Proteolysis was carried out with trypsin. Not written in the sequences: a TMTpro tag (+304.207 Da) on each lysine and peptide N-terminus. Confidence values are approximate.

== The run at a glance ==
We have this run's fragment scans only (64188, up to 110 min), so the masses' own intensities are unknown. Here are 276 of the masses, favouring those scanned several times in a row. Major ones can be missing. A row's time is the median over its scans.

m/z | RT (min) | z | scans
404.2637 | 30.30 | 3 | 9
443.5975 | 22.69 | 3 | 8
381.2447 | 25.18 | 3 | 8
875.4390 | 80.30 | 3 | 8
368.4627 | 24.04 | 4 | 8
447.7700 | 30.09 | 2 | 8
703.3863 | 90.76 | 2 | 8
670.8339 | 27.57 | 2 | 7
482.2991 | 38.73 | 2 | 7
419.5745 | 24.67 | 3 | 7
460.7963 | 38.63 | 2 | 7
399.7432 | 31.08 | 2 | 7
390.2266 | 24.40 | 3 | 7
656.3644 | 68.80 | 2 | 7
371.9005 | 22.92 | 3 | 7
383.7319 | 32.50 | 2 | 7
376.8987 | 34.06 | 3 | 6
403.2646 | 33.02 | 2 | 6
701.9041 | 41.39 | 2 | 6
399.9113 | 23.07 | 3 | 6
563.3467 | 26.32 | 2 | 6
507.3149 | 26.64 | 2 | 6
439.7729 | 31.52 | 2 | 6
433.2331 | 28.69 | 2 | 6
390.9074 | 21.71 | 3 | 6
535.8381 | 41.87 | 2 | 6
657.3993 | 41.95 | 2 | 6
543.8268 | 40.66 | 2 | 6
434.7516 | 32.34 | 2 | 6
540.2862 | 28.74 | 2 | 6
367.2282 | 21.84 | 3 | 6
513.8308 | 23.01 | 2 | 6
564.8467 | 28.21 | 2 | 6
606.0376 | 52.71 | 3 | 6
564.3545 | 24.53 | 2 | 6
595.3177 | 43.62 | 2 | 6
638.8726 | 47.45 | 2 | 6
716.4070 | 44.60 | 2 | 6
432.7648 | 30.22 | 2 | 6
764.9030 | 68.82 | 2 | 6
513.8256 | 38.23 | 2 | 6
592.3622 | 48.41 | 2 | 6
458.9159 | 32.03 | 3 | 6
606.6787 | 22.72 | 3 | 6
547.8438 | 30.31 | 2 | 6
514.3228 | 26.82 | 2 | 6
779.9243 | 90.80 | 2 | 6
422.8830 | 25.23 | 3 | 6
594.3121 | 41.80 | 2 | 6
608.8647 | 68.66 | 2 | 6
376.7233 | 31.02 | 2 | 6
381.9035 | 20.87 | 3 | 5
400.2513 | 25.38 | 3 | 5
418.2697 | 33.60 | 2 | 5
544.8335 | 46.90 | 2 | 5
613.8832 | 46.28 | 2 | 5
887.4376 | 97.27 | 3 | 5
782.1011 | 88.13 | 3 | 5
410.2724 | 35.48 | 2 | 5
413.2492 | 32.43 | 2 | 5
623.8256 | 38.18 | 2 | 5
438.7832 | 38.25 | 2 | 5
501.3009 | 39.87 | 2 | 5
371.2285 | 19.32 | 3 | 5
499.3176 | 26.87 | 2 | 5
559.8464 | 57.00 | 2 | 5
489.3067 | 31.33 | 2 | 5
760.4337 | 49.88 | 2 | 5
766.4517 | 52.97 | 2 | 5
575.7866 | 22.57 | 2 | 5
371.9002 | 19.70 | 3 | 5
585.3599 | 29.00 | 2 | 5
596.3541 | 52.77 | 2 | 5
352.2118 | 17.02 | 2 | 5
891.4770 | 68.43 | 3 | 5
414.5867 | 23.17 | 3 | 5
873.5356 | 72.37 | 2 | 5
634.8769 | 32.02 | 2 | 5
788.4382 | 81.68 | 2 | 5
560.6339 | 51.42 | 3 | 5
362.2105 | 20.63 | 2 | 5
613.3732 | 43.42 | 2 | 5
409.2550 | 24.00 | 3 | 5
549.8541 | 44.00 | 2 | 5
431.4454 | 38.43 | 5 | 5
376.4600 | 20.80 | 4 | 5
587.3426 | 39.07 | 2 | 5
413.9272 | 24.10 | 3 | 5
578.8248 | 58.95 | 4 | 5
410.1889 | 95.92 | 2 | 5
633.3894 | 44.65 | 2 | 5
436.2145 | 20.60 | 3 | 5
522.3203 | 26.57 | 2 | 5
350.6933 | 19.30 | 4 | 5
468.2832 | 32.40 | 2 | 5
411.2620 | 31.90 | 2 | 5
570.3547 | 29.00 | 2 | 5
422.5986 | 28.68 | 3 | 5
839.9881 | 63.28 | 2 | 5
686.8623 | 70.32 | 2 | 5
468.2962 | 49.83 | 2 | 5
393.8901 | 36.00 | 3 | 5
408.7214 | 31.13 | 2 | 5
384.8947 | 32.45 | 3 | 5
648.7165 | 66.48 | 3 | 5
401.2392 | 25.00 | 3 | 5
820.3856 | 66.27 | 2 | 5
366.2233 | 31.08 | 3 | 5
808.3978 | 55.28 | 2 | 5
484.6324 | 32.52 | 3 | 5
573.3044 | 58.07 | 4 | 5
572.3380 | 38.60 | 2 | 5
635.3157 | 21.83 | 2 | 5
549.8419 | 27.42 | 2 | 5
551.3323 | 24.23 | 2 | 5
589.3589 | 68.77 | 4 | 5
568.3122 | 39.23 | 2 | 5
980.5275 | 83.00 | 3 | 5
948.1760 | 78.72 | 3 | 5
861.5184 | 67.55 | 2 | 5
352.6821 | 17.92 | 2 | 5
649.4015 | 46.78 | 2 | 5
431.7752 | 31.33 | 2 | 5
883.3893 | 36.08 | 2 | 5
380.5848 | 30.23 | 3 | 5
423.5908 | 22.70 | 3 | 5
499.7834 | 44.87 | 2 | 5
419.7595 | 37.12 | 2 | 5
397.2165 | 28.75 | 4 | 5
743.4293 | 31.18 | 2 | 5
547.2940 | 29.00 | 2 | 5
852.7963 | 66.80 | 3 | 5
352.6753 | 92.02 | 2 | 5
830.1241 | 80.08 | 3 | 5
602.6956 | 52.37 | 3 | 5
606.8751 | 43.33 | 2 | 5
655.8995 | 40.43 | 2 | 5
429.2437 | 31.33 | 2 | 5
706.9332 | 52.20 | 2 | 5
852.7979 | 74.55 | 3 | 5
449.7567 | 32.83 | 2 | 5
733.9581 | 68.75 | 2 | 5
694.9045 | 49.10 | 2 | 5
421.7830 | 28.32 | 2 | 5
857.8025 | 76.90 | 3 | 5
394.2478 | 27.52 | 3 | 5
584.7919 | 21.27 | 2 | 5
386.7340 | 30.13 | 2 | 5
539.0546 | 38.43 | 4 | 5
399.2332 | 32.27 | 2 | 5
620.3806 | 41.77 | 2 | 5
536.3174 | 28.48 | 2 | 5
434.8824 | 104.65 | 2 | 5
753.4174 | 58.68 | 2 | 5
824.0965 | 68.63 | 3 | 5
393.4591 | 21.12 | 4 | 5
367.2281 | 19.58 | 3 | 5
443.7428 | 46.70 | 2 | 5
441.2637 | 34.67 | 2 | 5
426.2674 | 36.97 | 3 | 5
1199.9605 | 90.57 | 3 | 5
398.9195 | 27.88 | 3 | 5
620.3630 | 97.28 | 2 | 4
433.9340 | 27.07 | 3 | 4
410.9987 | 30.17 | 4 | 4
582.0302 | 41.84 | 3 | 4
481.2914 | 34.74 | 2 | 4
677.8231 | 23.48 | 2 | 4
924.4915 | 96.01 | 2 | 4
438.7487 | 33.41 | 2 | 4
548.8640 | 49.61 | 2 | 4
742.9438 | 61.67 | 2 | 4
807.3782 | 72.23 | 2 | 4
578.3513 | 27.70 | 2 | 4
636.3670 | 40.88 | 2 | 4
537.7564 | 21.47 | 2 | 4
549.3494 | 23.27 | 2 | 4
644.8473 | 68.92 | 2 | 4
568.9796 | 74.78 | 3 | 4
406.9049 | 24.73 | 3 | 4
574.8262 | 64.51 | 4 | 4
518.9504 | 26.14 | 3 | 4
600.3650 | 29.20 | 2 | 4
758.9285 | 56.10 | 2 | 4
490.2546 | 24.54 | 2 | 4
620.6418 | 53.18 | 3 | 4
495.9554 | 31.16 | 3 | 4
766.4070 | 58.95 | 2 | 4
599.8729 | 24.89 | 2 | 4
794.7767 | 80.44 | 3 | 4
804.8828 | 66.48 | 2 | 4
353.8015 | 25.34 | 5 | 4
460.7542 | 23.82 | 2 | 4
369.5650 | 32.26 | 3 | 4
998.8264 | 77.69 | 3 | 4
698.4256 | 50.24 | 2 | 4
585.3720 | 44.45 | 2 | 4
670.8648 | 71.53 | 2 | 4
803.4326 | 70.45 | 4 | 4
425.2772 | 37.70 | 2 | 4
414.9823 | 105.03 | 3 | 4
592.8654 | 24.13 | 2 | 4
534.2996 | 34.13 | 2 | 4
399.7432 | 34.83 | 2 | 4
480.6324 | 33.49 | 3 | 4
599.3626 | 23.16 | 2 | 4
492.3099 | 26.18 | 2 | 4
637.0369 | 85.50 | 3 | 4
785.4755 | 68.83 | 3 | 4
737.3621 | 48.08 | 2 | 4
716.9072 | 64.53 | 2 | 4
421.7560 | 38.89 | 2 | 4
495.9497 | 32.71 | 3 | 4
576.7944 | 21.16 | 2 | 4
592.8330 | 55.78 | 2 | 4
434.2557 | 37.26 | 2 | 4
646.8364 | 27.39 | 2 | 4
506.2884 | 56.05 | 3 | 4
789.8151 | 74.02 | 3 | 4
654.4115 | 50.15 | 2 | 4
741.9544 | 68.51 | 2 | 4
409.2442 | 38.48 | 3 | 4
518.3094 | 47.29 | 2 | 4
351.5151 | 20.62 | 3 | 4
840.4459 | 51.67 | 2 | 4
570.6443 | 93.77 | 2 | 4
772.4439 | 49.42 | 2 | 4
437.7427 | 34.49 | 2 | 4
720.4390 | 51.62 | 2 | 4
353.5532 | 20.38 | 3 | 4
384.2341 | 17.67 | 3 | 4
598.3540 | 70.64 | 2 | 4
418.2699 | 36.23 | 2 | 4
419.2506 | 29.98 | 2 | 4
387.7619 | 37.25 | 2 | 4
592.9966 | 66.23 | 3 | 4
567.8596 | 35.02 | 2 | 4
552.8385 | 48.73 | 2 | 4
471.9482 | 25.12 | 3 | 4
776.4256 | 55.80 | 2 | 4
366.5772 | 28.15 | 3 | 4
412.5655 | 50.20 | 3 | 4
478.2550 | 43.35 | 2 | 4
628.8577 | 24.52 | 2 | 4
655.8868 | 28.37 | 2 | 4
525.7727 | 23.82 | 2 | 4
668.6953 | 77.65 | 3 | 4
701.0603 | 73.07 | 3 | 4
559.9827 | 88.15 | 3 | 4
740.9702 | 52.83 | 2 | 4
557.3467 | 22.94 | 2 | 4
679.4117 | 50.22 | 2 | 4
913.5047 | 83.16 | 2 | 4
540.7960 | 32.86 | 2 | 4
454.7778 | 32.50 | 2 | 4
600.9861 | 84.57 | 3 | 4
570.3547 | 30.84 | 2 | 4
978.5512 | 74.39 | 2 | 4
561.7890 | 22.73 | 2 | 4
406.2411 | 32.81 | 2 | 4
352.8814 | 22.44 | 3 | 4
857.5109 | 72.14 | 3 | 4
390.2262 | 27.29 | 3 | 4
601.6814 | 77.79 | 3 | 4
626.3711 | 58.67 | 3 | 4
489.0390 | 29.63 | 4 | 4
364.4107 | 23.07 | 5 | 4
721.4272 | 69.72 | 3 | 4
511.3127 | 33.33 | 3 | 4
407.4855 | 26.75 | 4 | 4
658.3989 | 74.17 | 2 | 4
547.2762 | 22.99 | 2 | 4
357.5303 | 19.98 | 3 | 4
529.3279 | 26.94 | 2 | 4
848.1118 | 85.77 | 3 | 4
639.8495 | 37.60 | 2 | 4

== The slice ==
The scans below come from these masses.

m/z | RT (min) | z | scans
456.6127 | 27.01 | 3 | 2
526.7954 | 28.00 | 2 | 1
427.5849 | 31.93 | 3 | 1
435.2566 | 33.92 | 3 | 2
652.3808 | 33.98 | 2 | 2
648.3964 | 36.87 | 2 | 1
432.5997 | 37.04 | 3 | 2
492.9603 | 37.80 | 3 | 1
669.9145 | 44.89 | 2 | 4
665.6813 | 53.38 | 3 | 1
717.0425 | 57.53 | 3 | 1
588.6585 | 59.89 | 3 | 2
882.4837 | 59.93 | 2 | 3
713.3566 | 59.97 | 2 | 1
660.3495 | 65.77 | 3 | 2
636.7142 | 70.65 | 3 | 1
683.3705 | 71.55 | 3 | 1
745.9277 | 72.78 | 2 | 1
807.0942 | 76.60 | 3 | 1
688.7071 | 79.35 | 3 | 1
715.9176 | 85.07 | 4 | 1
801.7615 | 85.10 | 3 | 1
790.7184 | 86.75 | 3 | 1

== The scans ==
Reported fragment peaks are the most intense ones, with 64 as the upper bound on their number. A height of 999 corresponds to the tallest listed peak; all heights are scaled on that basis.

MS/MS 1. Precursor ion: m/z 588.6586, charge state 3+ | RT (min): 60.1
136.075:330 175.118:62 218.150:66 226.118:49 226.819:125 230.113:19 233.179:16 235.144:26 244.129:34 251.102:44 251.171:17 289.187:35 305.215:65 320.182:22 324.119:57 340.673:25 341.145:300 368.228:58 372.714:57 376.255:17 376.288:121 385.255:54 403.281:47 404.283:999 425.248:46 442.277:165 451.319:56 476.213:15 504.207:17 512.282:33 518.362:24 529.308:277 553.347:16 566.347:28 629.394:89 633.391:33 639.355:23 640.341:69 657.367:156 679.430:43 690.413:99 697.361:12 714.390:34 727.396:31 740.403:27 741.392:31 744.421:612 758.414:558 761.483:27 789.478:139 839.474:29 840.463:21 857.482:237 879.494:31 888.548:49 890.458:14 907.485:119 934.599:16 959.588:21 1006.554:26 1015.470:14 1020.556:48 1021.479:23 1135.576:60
Best match: VPQDYVTQSGPLR, near certain, 99%
Ion assignments: b1 (404.283) | b4 (744.421) | y7 (758.414) | Y immonium (136.075) | internal PQD (341.145) | y5 (529.308) | y8 (857.482) | y4 (442.277) | y6 (657.367) | a1 (376.288) | b5 (907.485) | b3 (629.394) | y6-NH3 (640.341) | tag ion (305.215) | y1 (175.118) | y10 (1135.576) | y3-NH3 (368.228) | y3 (385.255) | internal PQ (226.118) | y9 (1020.556) | y4-NH3 (425.248) | y5-NH3 (512.282) | y7-NH3 (741.392) | b4-NH3 (727.396) | a5 (879.494) | y8-H2O (839.474) | y7-H2O (740.403) | b6 (1006.554) | y6-H2O (639.355) | y6-H2O 2+ (320.182) | y8-NH3 (840.463) | internal TQ (230.113) | internal PQDY (504.207) | b5-NH3 (890.458)

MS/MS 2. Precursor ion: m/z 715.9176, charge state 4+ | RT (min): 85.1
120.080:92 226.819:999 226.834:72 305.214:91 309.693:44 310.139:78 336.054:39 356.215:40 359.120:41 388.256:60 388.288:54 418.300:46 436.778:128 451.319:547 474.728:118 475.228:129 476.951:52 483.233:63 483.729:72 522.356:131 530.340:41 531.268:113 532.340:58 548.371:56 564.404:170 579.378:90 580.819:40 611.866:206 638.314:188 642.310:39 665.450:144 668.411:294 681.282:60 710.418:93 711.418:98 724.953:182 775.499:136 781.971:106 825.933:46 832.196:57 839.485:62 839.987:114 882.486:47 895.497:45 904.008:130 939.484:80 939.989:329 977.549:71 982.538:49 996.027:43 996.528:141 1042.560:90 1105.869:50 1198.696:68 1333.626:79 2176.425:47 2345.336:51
Best match: ELAGDKIINDEFELTLK, near certain, 99%
Ion assignments: y1 (451.319) | b7 2+ (668.411) | b6 2+ (611.866) | b8 2+ (724.953) | y2 (564.404) | y3 (665.450) | b11 2+ (904.008) | b10 2+ M+1 (839.987) | b9 2+ (781.971) | precursor-H2O 4+ (711.418) | F immonium (120.080) | tag ion (305.214) | b12 2+ (977.549) | b10 2+ (839.485) | b11-NH3 2+ (895.497) | internal NDE (359.120)

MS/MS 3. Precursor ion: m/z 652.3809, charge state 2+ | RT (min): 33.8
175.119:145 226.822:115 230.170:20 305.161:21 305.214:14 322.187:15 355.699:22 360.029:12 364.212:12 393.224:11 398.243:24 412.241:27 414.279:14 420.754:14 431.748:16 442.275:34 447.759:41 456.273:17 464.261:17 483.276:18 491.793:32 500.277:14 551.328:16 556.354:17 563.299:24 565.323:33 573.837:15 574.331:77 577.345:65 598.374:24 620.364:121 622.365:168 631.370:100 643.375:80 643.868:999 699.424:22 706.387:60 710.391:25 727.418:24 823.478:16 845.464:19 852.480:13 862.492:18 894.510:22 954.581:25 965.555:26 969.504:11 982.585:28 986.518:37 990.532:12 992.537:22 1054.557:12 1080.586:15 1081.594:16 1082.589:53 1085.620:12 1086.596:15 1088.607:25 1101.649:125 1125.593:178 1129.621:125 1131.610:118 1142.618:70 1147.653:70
Best match: HREIAAFR, near certain, 99%
Ion assignments: precursor-NH3 2+ (643.868) | y1 (175.119) | precursor-H2O 2+ (643.375) | y5 (577.345) | y6 (706.387) | b5-NH3 2+ (447.759) | b1 (442.275) | b7 2+ (565.323) | b6 2+ (491.793) | b4-NH3 2+ (412.241) | b6-NH3 (965.555) | b3-NH3 (710.391) | b2 (598.374) | b3 (727.418) | a3 (699.424) | b5-NH3 (894.510) | y2-NH3 (305.161) | y7-NH3 (845.464) | y7 (862.492) | b6-NH3 2+ (483.276) | b5 2+ (456.273) | y4 (464.261) | b4-NH3 (823.478) | y7 2+ (431.748) | y2 (322.187) | a1 (414.279) | tag ion (305.214) | b4 2+ (420.754) | y3 (393.224)

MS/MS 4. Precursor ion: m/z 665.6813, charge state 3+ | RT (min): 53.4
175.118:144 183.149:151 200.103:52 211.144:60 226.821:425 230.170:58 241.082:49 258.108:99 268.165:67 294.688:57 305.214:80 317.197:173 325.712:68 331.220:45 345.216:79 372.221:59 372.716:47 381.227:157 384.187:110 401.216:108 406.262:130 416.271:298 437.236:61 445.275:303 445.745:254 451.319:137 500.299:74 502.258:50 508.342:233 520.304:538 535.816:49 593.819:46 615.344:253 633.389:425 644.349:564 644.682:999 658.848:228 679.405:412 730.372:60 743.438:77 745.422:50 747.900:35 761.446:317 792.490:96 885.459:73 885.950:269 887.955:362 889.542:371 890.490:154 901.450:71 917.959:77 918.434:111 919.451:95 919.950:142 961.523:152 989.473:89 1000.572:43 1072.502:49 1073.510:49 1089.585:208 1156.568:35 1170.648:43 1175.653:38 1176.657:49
Best match: RVEAVM[Oxidation]AGMDITPER, very likely, 90%
Ion assignments: precursor-CH4SO 3+ M+1 (644.682) | precursor-CH4SO 3+ (644.349) | y5 (615.344) | y1 (175.118) | y8 (918.434) | y3-NH3 (384.187) | y3 (401.216) | y9 (989.473) | tag ion (305.214) | b3 2+ (345.216) | b4-NH3 (743.438) | y6 (730.372) | b4-NH3 2+ (372.221) | y4 (502.258) | y10-CH4SO (1072.502) | y10-CH4SO M+1 (1073.510)

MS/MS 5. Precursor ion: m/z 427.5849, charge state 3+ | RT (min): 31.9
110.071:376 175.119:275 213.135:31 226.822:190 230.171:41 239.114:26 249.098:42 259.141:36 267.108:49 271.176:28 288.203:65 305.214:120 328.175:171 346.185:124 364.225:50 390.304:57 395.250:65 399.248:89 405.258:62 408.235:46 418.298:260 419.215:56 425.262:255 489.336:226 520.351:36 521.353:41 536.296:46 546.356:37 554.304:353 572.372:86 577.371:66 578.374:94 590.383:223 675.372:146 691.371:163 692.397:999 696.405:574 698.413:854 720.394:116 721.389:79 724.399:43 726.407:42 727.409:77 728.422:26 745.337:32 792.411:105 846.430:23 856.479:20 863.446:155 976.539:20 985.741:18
Best match: LATHEHLR, near certain, 99%
Ion assignments: H immonium (110.071) | y4 (554.304) | y1 (175.119) | b1 (418.298) | y3 (425.262) | b2 (489.336) | b3 (590.383) | y7 (863.446) | y5 2+ (346.185) | tag ion (305.214) | y6 (792.411) | b3-H2O (572.372) | y2 (288.203) | a1 (390.304) | b4 2+ (364.225) | internal HE (267.108) | y3-NH3 (408.235) | y4-H2O (536.296) | internal HE-H2O (249.098) | y3 2+ (213.135) | y2-NH3 (271.176) | internal TH (239.114) | b5 (856.479)

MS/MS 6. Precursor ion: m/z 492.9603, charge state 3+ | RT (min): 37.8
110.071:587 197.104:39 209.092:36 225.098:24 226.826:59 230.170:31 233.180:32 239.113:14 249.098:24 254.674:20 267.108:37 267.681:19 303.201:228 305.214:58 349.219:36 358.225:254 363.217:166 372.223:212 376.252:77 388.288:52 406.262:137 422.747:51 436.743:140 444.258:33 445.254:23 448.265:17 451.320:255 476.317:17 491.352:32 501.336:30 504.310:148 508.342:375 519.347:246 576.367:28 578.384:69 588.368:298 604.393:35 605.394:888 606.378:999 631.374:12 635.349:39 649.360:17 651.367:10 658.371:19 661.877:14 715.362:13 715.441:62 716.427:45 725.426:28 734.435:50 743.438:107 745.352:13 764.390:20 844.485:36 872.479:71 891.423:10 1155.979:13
Best match: TLSHEPGK, near certain, 99%
Ion assignments: b3 (606.378) | y3 (605.394) | H immonium (110.071) | y2 (508.342) | b3-H2O (588.368) | y1 (451.320) | b2 (519.347) | y3 2+ (303.201) | b4 2+ (372.223) | b4-H2O 2+ (363.217) | b5 2+ (436.743) | b1 (406.262) | b4 (743.438) | b5 (872.479) | a3 (578.384) | a4 (715.441) | tag ion (305.214) | y4 (734.435) | y4-H2O (716.427) | internal SH-CO (197.104) | internal HE (267.108) | a5 (844.485) | a2 (491.352) | b2-H2O (501.336) | b4-H2O (725.426) | internal SH (225.098) | internal HE-H2O (249.098) | y2 2+ (254.674) | internal HE-CO (239.113)

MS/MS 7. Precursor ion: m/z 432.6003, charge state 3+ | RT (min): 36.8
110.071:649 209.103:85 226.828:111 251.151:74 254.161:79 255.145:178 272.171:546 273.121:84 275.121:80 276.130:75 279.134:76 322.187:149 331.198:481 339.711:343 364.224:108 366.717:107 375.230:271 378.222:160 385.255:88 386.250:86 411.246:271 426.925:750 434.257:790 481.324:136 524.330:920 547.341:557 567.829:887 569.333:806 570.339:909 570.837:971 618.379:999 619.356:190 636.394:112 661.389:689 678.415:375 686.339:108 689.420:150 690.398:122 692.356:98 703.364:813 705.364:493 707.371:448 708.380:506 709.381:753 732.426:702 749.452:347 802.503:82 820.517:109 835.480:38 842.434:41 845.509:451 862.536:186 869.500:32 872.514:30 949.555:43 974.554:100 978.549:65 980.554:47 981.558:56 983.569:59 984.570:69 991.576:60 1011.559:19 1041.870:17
Best match: EIAHLRPR, near certain, 99%
Ion assignments: b3 (618.379) | y4-NH3 (524.330) | b1 (434.257) | precursor-NH3 3+ (426.925) | y6-NH3 (732.426) | y5-NH3 (661.389) | H immonium (110.071) | b2 (547.341) | y2 (272.171) | y5-NH3 2+ (331.198) | y7-NH3 (845.509) | y5 (678.415) | y6 (749.452) | y5 2+ (339.711) | y6 2+ (375.230) | y3-NH3 (411.246) | y7 (862.536) | y2-NH3 (255.145) | b4 2+ (378.222) | internal IAH (322.187) | y6-NH3 2+ (366.717) | internal AH (209.103) | y2-H2O (254.161) | internal HL (251.151)

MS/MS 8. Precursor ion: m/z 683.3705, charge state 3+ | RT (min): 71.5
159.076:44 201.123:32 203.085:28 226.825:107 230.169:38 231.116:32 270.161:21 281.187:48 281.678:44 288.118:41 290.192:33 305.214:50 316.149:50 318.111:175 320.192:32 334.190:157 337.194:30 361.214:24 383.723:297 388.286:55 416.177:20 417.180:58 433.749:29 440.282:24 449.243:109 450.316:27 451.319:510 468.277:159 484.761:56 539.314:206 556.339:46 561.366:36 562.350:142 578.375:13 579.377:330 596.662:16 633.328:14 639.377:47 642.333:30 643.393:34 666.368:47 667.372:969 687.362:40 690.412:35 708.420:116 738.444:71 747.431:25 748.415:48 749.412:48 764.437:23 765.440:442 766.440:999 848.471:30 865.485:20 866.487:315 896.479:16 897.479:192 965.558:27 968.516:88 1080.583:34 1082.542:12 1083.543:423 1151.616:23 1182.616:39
Best match: YAQVMADVTGEQK, near certain, 99%
Ion assignments: b4 (766.440) | b3 (667.372) | y1 (451.319) | y4 (765.440) | b7 (1083.543) | y2 (579.377) | y5 (866.487) | b2 (539.314) | b5 (897.479) | internal MAD (318.111) | b1 (468.277) | y2-NH3 (562.350) | y3 (708.420) | b6 (968.516) | a4 (738.444) | internal VMAD (417.180) | internal DVT (316.149) | tag ion (305.214) | b4-NH3 (749.412) | y4-NH3 (748.415) | a3 (639.377) | y2-NH3 2+ (281.678) | internal TG (159.076) | internal TGE (288.118) | b8 (1182.616) | y2-H2O (561.366) | y3-H2O (690.412) | y7 (1080.583) | y2 2+ (290.192) | internal VT (201.123) | internal VM (231.116) | y5-H2O (848.471) | y5 2+ (433.749) | internal MA (203.085) | y6 (965.558) | y4-H2O (747.431) | a1 (440.282) | y8 (1151.616) | internal TGEQ (416.177)

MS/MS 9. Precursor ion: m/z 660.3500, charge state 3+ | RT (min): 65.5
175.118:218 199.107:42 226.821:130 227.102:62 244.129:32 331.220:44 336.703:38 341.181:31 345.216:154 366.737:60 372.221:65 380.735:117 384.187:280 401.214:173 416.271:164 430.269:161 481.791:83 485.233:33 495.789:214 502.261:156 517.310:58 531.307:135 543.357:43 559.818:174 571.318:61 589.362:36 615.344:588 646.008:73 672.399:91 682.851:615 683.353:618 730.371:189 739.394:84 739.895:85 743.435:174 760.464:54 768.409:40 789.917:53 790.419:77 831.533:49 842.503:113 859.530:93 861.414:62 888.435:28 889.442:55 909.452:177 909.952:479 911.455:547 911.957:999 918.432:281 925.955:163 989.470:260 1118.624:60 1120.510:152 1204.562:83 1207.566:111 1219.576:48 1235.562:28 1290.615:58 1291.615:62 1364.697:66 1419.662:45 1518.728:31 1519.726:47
Relative to scan 4, the neutral mass is about 15.99 Da lighter. Recurring here: that scan's b3 2+, y1, y3, y4, y5, y6, y8 and y9.
Best match: RVEAVMAGMDITPER, near certain, 99%
Ion assignments: b10 2+ M+1 (683.353) | b10 2+ (682.851) | y5 (615.344) | y8 (918.432) | y3-NH3 (384.187) | y9 (989.470) | y1 (175.118) | b6 2+ (495.789) | y6 (730.371) | b8 2+ (559.818) | b4-NH3 (743.435) | y3 (401.214) | b5 2+ (430.269) | y4 (502.261) | b3 2+ (345.216) | y10 (1120.510) | b7 2+ (531.307) | b4 2+ (380.735) | b5-NH3 (842.503) | b5 (859.530) | b3-NH3 (672.399) | b11 2+ M+1 (739.895) | b11 2+ (739.394) | b12 2+ M+1 (790.419) | b10 (1364.697) | b4-NH3 2+ (372.221) | y7 (861.414) | y12 M+1 (1291.615) | internal PE (227.102) | b8 (1118.624) | y12 (1290.615) | b4 (760.464) | b12 2+ (789.917) | a5 (831.533) | y11 (1219.576) | y14 M+1 (1519.726) | y13 (1419.662) | b2-NH3 (543.357) | internal TP (199.107) | b3-NH3 2+ (336.703) | y4-NH3 (485.233) | y14 (1518.728)

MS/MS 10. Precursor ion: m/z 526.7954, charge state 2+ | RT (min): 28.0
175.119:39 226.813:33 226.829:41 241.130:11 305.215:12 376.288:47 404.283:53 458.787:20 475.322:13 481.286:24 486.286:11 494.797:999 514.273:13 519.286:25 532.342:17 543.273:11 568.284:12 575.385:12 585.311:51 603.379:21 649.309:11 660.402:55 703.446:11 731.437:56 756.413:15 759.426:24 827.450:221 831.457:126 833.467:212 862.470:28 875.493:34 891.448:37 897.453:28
Best match: VAGAGAM[Oxidation]R, very likely, 90%
Ion assignments: precursor-CH4SO 2+ (494.797) | b6 (731.437) | b5 (660.402) | b1 (404.283) | y7-CH4SO (585.311) | a1 (376.288) | y1 (175.119) | b4 (603.379) | b3 (532.342) | y6-CH4SO (514.273) | b2 (475.322) | a4 (575.385) | tag ion (305.215) | y7 (649.309) | a6 (703.446)

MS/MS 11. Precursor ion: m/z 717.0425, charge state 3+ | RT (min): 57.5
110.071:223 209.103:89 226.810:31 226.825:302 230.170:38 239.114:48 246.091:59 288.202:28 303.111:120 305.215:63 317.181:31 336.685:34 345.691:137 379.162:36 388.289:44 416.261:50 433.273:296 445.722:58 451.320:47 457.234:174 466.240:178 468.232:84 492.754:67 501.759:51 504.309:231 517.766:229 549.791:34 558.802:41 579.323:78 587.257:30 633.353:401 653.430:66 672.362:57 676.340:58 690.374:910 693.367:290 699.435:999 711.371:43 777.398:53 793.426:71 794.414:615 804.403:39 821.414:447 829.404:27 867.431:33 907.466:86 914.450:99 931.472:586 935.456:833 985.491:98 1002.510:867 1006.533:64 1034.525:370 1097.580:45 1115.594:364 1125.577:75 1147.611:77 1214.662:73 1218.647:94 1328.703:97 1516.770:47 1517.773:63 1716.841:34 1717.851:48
Best match: QAEGMNVIAHTNYQIR, near certain, 99%
Ion assignments: b4 (690.374) | y8 (1002.510) | b6 (935.456) | y6 (794.414) | y7 (931.472) | b5 (821.414) | b3 (633.353) | b7 (1034.525) | y9 (1115.594) | b1 (433.273) | y5 (693.367) | b2 (504.309) | H immonium (110.071) | y7 2+ (466.240) | y7-H2O 2+ (457.234) | internal GMN (303.111) | y7-NH3 (914.450) | y8-NH3 (985.491) | y11 (1328.703) | b9 (1218.647) | internal AH (209.103) | a6 (907.466) | y4 (579.323) | b8 (1147.611) | y10 (1214.662) | y8-H2O 2+ (492.754) | a7 (1006.533) | tag ion (305.215) | y13 M+1 (1517.773) | internal MN (246.091) | y5-NH3 (676.340) | b4-H2O (672.362) | y8 2+ (501.759) | y3 (416.261) | internal HT (239.114) | y15 M+1 (1717.851) | y13 (1516.770) | y9-H2O (1097.580) | precursor-NH3 3+ (711.371) | internal TNY (379.162) | y15 (1716.841) | y9-NH3 2+ (549.791) | b13 2+ (867.431) | y2 (288.202)

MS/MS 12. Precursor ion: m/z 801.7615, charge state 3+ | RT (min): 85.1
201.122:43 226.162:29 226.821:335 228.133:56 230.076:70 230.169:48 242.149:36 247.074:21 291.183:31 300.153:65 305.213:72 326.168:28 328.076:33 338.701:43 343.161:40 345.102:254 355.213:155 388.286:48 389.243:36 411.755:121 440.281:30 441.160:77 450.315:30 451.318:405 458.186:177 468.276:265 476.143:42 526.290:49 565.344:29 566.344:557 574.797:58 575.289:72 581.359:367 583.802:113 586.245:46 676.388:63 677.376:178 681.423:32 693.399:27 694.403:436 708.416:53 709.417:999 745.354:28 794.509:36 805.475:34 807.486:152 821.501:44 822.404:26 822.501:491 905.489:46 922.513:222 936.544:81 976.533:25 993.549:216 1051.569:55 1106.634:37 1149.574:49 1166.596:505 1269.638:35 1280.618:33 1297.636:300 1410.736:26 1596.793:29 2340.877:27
Best match: YLQINDDMIADLQDK, near certain, 99%
Ion assignments: b3 (709.417) | y2 (566.344) | b7 (1166.596) | b4 (822.501) | y3 (694.403) | y1 (451.318) | b2 (581.359) | b8 (1297.636) | b1 (468.276) | internal NDD (345.102) | y5 (922.513) | y6 (993.549) | y3-NH3 (677.376) | internal INDD (458.186) | y4 (807.486) | b5 (936.544) | tag ion (305.213) | internal ND (230.076) | internal IAD (300.153) | y3-H2O (676.388) | internal IN (228.133) | b6 (1051.569) | b7-NH3 (1149.574) | y5-NH3 (905.489) | y3-H2O 2+ (338.701) | internal NDDM (476.143) | internal IND (343.161) | y7 (1106.634) | a4 (794.509) | internal LQ (242.149) | a8 (1269.638) | b4-NH3 (805.475) | b8-NH3 (1280.618) | a3 (681.423) | a1 (440.281) | y1 2+ (226.162) | b11 (1596.793) | internal DM (247.074)

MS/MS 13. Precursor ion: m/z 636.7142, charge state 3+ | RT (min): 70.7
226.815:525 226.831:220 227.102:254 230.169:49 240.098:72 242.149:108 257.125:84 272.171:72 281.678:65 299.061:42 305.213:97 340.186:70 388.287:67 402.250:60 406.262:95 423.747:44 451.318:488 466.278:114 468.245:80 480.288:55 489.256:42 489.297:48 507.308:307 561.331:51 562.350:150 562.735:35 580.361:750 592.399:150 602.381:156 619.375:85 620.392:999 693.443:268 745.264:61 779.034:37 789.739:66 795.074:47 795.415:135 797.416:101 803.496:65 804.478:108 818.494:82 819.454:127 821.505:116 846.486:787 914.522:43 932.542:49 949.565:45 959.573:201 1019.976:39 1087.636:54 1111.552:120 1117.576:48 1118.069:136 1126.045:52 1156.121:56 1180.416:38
Best match: TTLPEIQQIEK, near certain, 99%
Ion assignments: b3 (620.392) | b5 (846.486) | y2 (580.361) | y1 (451.318) | b2 (507.308) | y3 (693.443) | internal PE (227.102) | b6 (959.573) | b3-H2O (602.381) | y2-H2O (562.350) | a3 (592.399) | y4 (821.505) | y5-H2O 2+ (466.278) | internal IQ (242.149) | y4-NH3 (804.478) | tag ion (305.213) | b1 (406.262) | internal QQ (257.125) | a5 (818.494) | internal PEIQ (468.245) | internal LPE (340.186) | y4-H2O (803.496) | y2-H2O 2+ (281.678) | y4-H2O 2+ (402.250) | b7 (1087.636) | y5-NH3 (932.542) | b2-H2O (489.297) | y5 (949.565)

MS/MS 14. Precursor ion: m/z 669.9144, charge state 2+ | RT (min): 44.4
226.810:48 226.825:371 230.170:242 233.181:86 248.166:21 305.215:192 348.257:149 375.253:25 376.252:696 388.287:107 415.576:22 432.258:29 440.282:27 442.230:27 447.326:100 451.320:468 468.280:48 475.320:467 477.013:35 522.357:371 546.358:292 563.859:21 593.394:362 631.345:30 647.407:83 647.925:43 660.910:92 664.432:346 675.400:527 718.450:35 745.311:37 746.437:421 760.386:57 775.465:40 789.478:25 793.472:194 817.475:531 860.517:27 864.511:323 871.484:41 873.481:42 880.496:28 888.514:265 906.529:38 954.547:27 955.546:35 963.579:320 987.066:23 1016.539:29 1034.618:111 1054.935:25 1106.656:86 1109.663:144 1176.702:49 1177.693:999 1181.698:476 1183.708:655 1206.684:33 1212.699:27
Best match: AVAEAAAK, near certain, 99%
Ion assignments: b1 (376.252) | b6 (817.475) | b4 (675.400) | y1 (451.320) | b2 (475.320) | b5 (746.437) | y2 (522.357) | y3 (593.394) | y4 (664.432) | y6 (864.511) | y7 (963.579) | b3 (546.358) | b7 (888.514) | y5 (793.472) | tag ion (305.215) | a1 (348.257) | a2 (447.326) | precursor-H2O 2+ (660.910) | y4-NH3 (647.407) | y5-H2O (775.465) | a7 (860.517) | a6 (789.478)

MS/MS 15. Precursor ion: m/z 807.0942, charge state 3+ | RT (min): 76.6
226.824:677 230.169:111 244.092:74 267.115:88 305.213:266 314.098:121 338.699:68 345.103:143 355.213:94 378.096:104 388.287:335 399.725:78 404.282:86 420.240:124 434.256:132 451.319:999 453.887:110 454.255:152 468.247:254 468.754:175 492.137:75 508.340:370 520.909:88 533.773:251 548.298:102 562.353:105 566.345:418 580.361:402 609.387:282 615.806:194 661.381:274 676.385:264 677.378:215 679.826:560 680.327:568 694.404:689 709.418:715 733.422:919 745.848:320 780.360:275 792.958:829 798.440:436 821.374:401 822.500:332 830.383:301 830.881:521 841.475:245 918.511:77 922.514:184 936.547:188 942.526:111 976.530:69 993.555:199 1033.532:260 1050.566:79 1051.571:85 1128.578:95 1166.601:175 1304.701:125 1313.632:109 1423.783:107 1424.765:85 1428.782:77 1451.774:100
Compared with scan 12, the neutral mass is about 16.00 Da heavier. Recurring here: that scan's b5, b6, b7, y1, y2, y3, y5 and y6. Moved by the same mass: scan 12's b8 to 1313.632.
Best match: YLQINDDM[Oxidation]IADLQDK, near certain, 99%
Ion assignments: y1 (451.319) | b3 (709.418) | y3 (694.404) | y2 (566.345) | b4 (822.500) | tag ion (305.213) | y3-NH3 (677.378) | y6 (993.555) | b5 (936.547) | y5 (922.514) | b7 (1166.601) | internal NDD (345.103) | y9-CH4SO (1304.701) | b8 (1313.632) | internal DDM[Oxidation] (378.096) | b6 (1051.571) | internal NDDM[Oxidation] (492.137) | y6-NH3 (976.530) | y3-H2O 2+ (338.699)

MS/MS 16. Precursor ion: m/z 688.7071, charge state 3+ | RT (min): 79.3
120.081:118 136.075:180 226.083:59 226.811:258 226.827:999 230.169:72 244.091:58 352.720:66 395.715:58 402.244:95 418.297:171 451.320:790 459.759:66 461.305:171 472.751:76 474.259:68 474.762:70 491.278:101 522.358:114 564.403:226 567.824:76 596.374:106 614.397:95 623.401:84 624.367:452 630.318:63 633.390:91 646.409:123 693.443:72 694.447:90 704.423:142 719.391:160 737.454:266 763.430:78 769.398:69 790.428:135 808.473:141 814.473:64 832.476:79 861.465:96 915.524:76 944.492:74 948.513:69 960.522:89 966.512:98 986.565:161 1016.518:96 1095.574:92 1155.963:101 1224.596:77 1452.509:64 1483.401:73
Best match: LASGANEMATAELVLNR, very likely, 90%
Ion assignments: b1 (418.297) | y9 (986.565) | b5 (704.423) | y3 (402.244) | y5 (614.397) | b4 (633.390) | y8 (915.524) | y7 (814.473)
Probably co-isolated: EGIDAATFDFATAK, 3+, precursor 689.04. Ions: y1 (451.320) | b2 (491.278) | y2 (522.358) | y3 (623.401) | b4 (719.391) | b5 (790.428) | b6 (861.465) | b9 (1224.596)

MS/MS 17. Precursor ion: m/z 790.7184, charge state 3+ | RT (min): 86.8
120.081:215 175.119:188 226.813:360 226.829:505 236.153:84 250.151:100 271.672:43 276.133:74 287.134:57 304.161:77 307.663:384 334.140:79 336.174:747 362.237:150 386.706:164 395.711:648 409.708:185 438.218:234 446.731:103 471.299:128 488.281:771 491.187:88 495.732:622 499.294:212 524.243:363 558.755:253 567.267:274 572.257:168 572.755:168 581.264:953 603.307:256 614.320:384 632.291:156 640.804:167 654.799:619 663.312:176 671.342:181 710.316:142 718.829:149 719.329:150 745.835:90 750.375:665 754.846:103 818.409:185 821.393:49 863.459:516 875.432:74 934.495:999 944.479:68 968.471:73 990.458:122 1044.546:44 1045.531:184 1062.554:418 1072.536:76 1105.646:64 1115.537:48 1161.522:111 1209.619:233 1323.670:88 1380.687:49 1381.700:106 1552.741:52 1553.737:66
Best match: GHDGFGDGNFQALFDAIER, near certain, 99%
Ion assignments: y8 (934.495) | b9 2+ (581.264) | y4 (488.281) | b4 2+ (336.174) | y6 (750.375) | b7 2+ (495.732) | b10 2+ (654.799) | y7 (863.459) | y9 (1062.554) | b3 2+ (307.663) | b3 (614.320) | b8 2+ (524.243) | y5 (603.307) | b6 2+ (438.218) | y10 (1209.619) | F immonium (120.081) | b2 (499.294) | y1 (175.119) | b5 (818.409) | b5 2+ (409.708) | y9-NH3 (1045.531) | b4 (671.342) | b9-H2O 2+ (572.257) | b9-NH3 2+ (572.755) | b1 (362.237) | b11 2+ M+1 (719.329) | b11 2+ (718.829) | b11-NH3 2+ (710.316) | a2 (471.299) | b7 (990.458) | b9 (1161.522) | b2 2+ (250.151) | b12-NH3 2+ (745.835) | y11 (1323.670) | internal FDA (334.140) | y2 (304.161) | b6 (875.432) | internal FQ (276.133) | y14 M+1 (1553.737) | y2-NH3 (287.134) | y14 (1552.741) | y12 (1380.687) | y9-H2O (1044.546)

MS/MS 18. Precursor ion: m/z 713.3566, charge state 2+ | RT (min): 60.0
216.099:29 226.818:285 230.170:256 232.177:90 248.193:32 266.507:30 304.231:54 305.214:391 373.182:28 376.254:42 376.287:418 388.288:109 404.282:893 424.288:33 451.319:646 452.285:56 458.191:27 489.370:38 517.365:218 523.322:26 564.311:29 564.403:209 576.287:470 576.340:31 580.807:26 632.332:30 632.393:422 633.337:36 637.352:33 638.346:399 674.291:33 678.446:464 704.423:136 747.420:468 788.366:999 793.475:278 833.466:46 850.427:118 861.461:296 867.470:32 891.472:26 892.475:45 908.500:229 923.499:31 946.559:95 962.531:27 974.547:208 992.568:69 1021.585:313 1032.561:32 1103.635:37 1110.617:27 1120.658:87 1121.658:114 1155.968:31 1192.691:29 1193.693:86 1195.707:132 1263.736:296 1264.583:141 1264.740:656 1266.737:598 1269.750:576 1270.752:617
Best match: FADPDWSQR, very likely, 90%
Ion assignments: y6 (788.366) | y4 (576.287) | b3 (638.346) | tag ion (305.214) | b5 (850.427) | b1 (452.285) | a1 (424.288) | y5-NH3 (674.291) | y3-NH3 (373.182) | b2 (523.322)

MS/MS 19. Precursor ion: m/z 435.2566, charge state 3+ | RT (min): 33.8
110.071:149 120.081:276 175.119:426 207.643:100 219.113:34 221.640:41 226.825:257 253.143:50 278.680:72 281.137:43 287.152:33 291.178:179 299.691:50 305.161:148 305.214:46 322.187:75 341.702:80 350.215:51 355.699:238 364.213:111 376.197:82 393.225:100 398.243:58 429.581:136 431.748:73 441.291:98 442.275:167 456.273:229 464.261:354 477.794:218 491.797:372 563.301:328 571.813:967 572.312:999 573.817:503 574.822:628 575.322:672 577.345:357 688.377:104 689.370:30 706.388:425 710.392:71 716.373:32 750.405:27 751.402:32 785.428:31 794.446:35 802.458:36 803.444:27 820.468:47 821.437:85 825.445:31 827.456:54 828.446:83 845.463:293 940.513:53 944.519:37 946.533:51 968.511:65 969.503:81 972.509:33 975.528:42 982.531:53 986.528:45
Same neutral mass as scan 3, in a different charge state and at about the same time. Shared peaks include scan 3's b5 2+, y1, y2, y3, y4, y5, y6 and y7 2+.
Best match: HREIAAFR, near certain, 99%
Ion assignments: y1 (175.119) | y6 (706.388) | y5 (577.345) | y4 (464.261) | y7-NH3 (845.463) | F immonium (120.081) | b3-NH3 2+ (355.699) | b5 2+ (456.273) | b2-NH3 2+ (291.178) | b1 (442.275) | H immonium (110.071) | y2-NH3 (305.161) | precursor-NH3 3+ (429.581) | b3 2+ (364.213) | y6-H2O (688.377) | y3 (393.225) | y3-NH3 (376.197) | y2 (322.187) | y7 2+ (431.748) | b3-NH3 (710.392) | b2 2+ (299.691) | tag ion (305.214) | b1 2+ (221.640) | internal AF (219.113)

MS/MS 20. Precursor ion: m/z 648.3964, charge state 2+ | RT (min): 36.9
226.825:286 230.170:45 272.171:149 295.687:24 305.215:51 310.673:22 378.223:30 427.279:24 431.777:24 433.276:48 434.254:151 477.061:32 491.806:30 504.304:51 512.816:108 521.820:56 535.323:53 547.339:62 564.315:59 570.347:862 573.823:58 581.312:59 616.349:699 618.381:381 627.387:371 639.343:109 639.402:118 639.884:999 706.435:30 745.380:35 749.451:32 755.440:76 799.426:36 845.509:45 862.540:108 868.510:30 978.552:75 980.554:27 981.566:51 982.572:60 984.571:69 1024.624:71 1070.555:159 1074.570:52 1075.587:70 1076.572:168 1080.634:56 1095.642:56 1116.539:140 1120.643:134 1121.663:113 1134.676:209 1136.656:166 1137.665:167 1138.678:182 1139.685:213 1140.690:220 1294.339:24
The same neutral mass as scan 7, at another charge and at about the same time. Recurring here: that scan's b1, b2, b3, b4 2+, y2, y6 and y7.
Best match: EIAHLRPR, near certain, 99%
Ion assignments: precursor-NH3 2+ (639.884) | b3 (618.381) | b1 (434.254) | y2 (272.171) | precursor-H2O 2+ (639.402) | b7 (1121.663) | y7 (862.540) | b6 2+ (512.816) | b4 (755.440) | b6 (1024.624) | b2 (547.339) | b6-NH3 2+ (504.304) | tag ion (305.215) | y7-NH3 (845.509) | y6 (749.451) | b4 2+ (378.223) | b5 (868.510) | y7 2+ (431.777)

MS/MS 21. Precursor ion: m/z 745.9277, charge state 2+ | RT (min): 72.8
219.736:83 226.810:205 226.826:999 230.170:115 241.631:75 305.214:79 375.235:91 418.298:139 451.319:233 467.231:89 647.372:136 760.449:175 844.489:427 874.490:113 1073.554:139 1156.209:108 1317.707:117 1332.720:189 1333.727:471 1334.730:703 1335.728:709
Best match: LNDINLESIR, near certain, 99%
Ion assignments: y7 (844.489) | b4 (760.449) | b1 (418.298) | y9 (1073.554) | b3 (647.372) | b5 (874.490) | y3 (375.235) | tag ion (305.214)

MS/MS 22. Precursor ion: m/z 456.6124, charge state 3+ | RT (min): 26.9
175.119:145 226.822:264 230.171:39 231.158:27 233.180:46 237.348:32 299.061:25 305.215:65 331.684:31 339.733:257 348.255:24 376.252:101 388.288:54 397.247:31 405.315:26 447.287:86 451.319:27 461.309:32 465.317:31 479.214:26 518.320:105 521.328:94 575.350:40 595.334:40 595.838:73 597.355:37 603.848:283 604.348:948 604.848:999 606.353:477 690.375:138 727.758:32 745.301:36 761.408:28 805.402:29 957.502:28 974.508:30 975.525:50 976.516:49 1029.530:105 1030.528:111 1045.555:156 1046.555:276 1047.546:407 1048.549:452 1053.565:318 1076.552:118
Best match: AAQDAKR, very likely, 90%
Ion assignments: y3 2+ (339.733) | y1 (175.119) | b4 (690.375) | b1 (376.252) | b2 (447.287) | tag ion (305.215) | b3 (575.350) | b6 2+ (597.355) | y4 2+ (397.247) | b5 (761.408) | a1 (348.255)

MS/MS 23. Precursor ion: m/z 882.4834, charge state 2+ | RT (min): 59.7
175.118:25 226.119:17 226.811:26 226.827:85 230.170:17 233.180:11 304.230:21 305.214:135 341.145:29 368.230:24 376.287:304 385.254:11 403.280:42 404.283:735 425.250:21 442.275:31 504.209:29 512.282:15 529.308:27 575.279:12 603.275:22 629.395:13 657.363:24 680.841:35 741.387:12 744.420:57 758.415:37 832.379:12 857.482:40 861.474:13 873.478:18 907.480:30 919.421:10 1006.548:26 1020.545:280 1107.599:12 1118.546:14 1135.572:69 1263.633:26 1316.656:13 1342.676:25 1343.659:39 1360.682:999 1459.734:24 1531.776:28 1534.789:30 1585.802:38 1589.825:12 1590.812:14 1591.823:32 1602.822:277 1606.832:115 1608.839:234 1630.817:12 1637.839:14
Same neutral mass as scan 1, in a different charge state and at about the same time. The peaks in common include scan 1's y3, y4, y5, y6, y7, y8, y9 and y10.
Best match: VPQDYVTQSGPLR, near certain, 99%
Ion assignments: y12 (1360.682) | b1 (404.283) | a1 (376.287) | y9 (1020.545) | tag ion (305.214) | y10 (1135.572) | b4 (744.420) | y8 (857.482) | y12-NH3 (1343.659) | y7 (758.415) | y12 2+ (680.841) | y4 (442.275) | b5 (907.480) | internal PQD (341.145) | internal PQDY (504.209) | y5 (529.308) | y11 (1263.633) | b6 (1006.548) | y12-H2O (1342.676) | y1 (175.118) | y3-NH3 (368.230) | y6 (657.363) | b11-NH3 (1459.734) | internal PQDYV (603.275) | y4-NH3 (425.250) | precursor-H2O 2+ (873.478) | internal PQ (226.119) | y5-NH3 (512.282) | y10-NH3 (1118.546) | b3 (629.395) | b7 (1107.599) | y7-NH3 (741.387) | y3 (385.254)

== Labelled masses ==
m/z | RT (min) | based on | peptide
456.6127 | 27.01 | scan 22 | AAQDAKR
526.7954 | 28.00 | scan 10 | VAGAGAM[Oxidation]R
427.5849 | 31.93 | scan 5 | LATHEHLR
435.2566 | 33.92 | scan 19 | HREIAAFR
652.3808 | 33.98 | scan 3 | HREIAAFR
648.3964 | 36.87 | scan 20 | EIAHLRPR
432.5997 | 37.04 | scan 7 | EIAHLRPR
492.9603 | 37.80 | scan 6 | TLSHEPGK
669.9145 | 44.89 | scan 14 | AVAEAAAK
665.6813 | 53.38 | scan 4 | RVEAVM[Oxidation]AGMDITPER
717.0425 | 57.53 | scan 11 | QAEGMNVIAHTNYQIR
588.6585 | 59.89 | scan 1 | VPQDYVTQSGPLR
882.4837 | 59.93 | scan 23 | VPQDYVTQSGPLR
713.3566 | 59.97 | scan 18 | FADPDWSQR
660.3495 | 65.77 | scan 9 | RVEAVMAGMDITPER
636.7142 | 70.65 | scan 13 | TTLPEIQQIEK
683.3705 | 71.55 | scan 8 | YAQVMADVTGEQK
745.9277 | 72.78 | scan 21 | LNDINLESIR
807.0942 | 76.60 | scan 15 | YLQINDDM[Oxidation]IADLQDK
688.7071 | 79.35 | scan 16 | LASGANEMATAELVLNR
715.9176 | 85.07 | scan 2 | ELAGDKIINDEFELTLK
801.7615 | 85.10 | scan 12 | YLQINDDMIADLQDK
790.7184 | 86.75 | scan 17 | GHDGFGDGNFQALFDAIER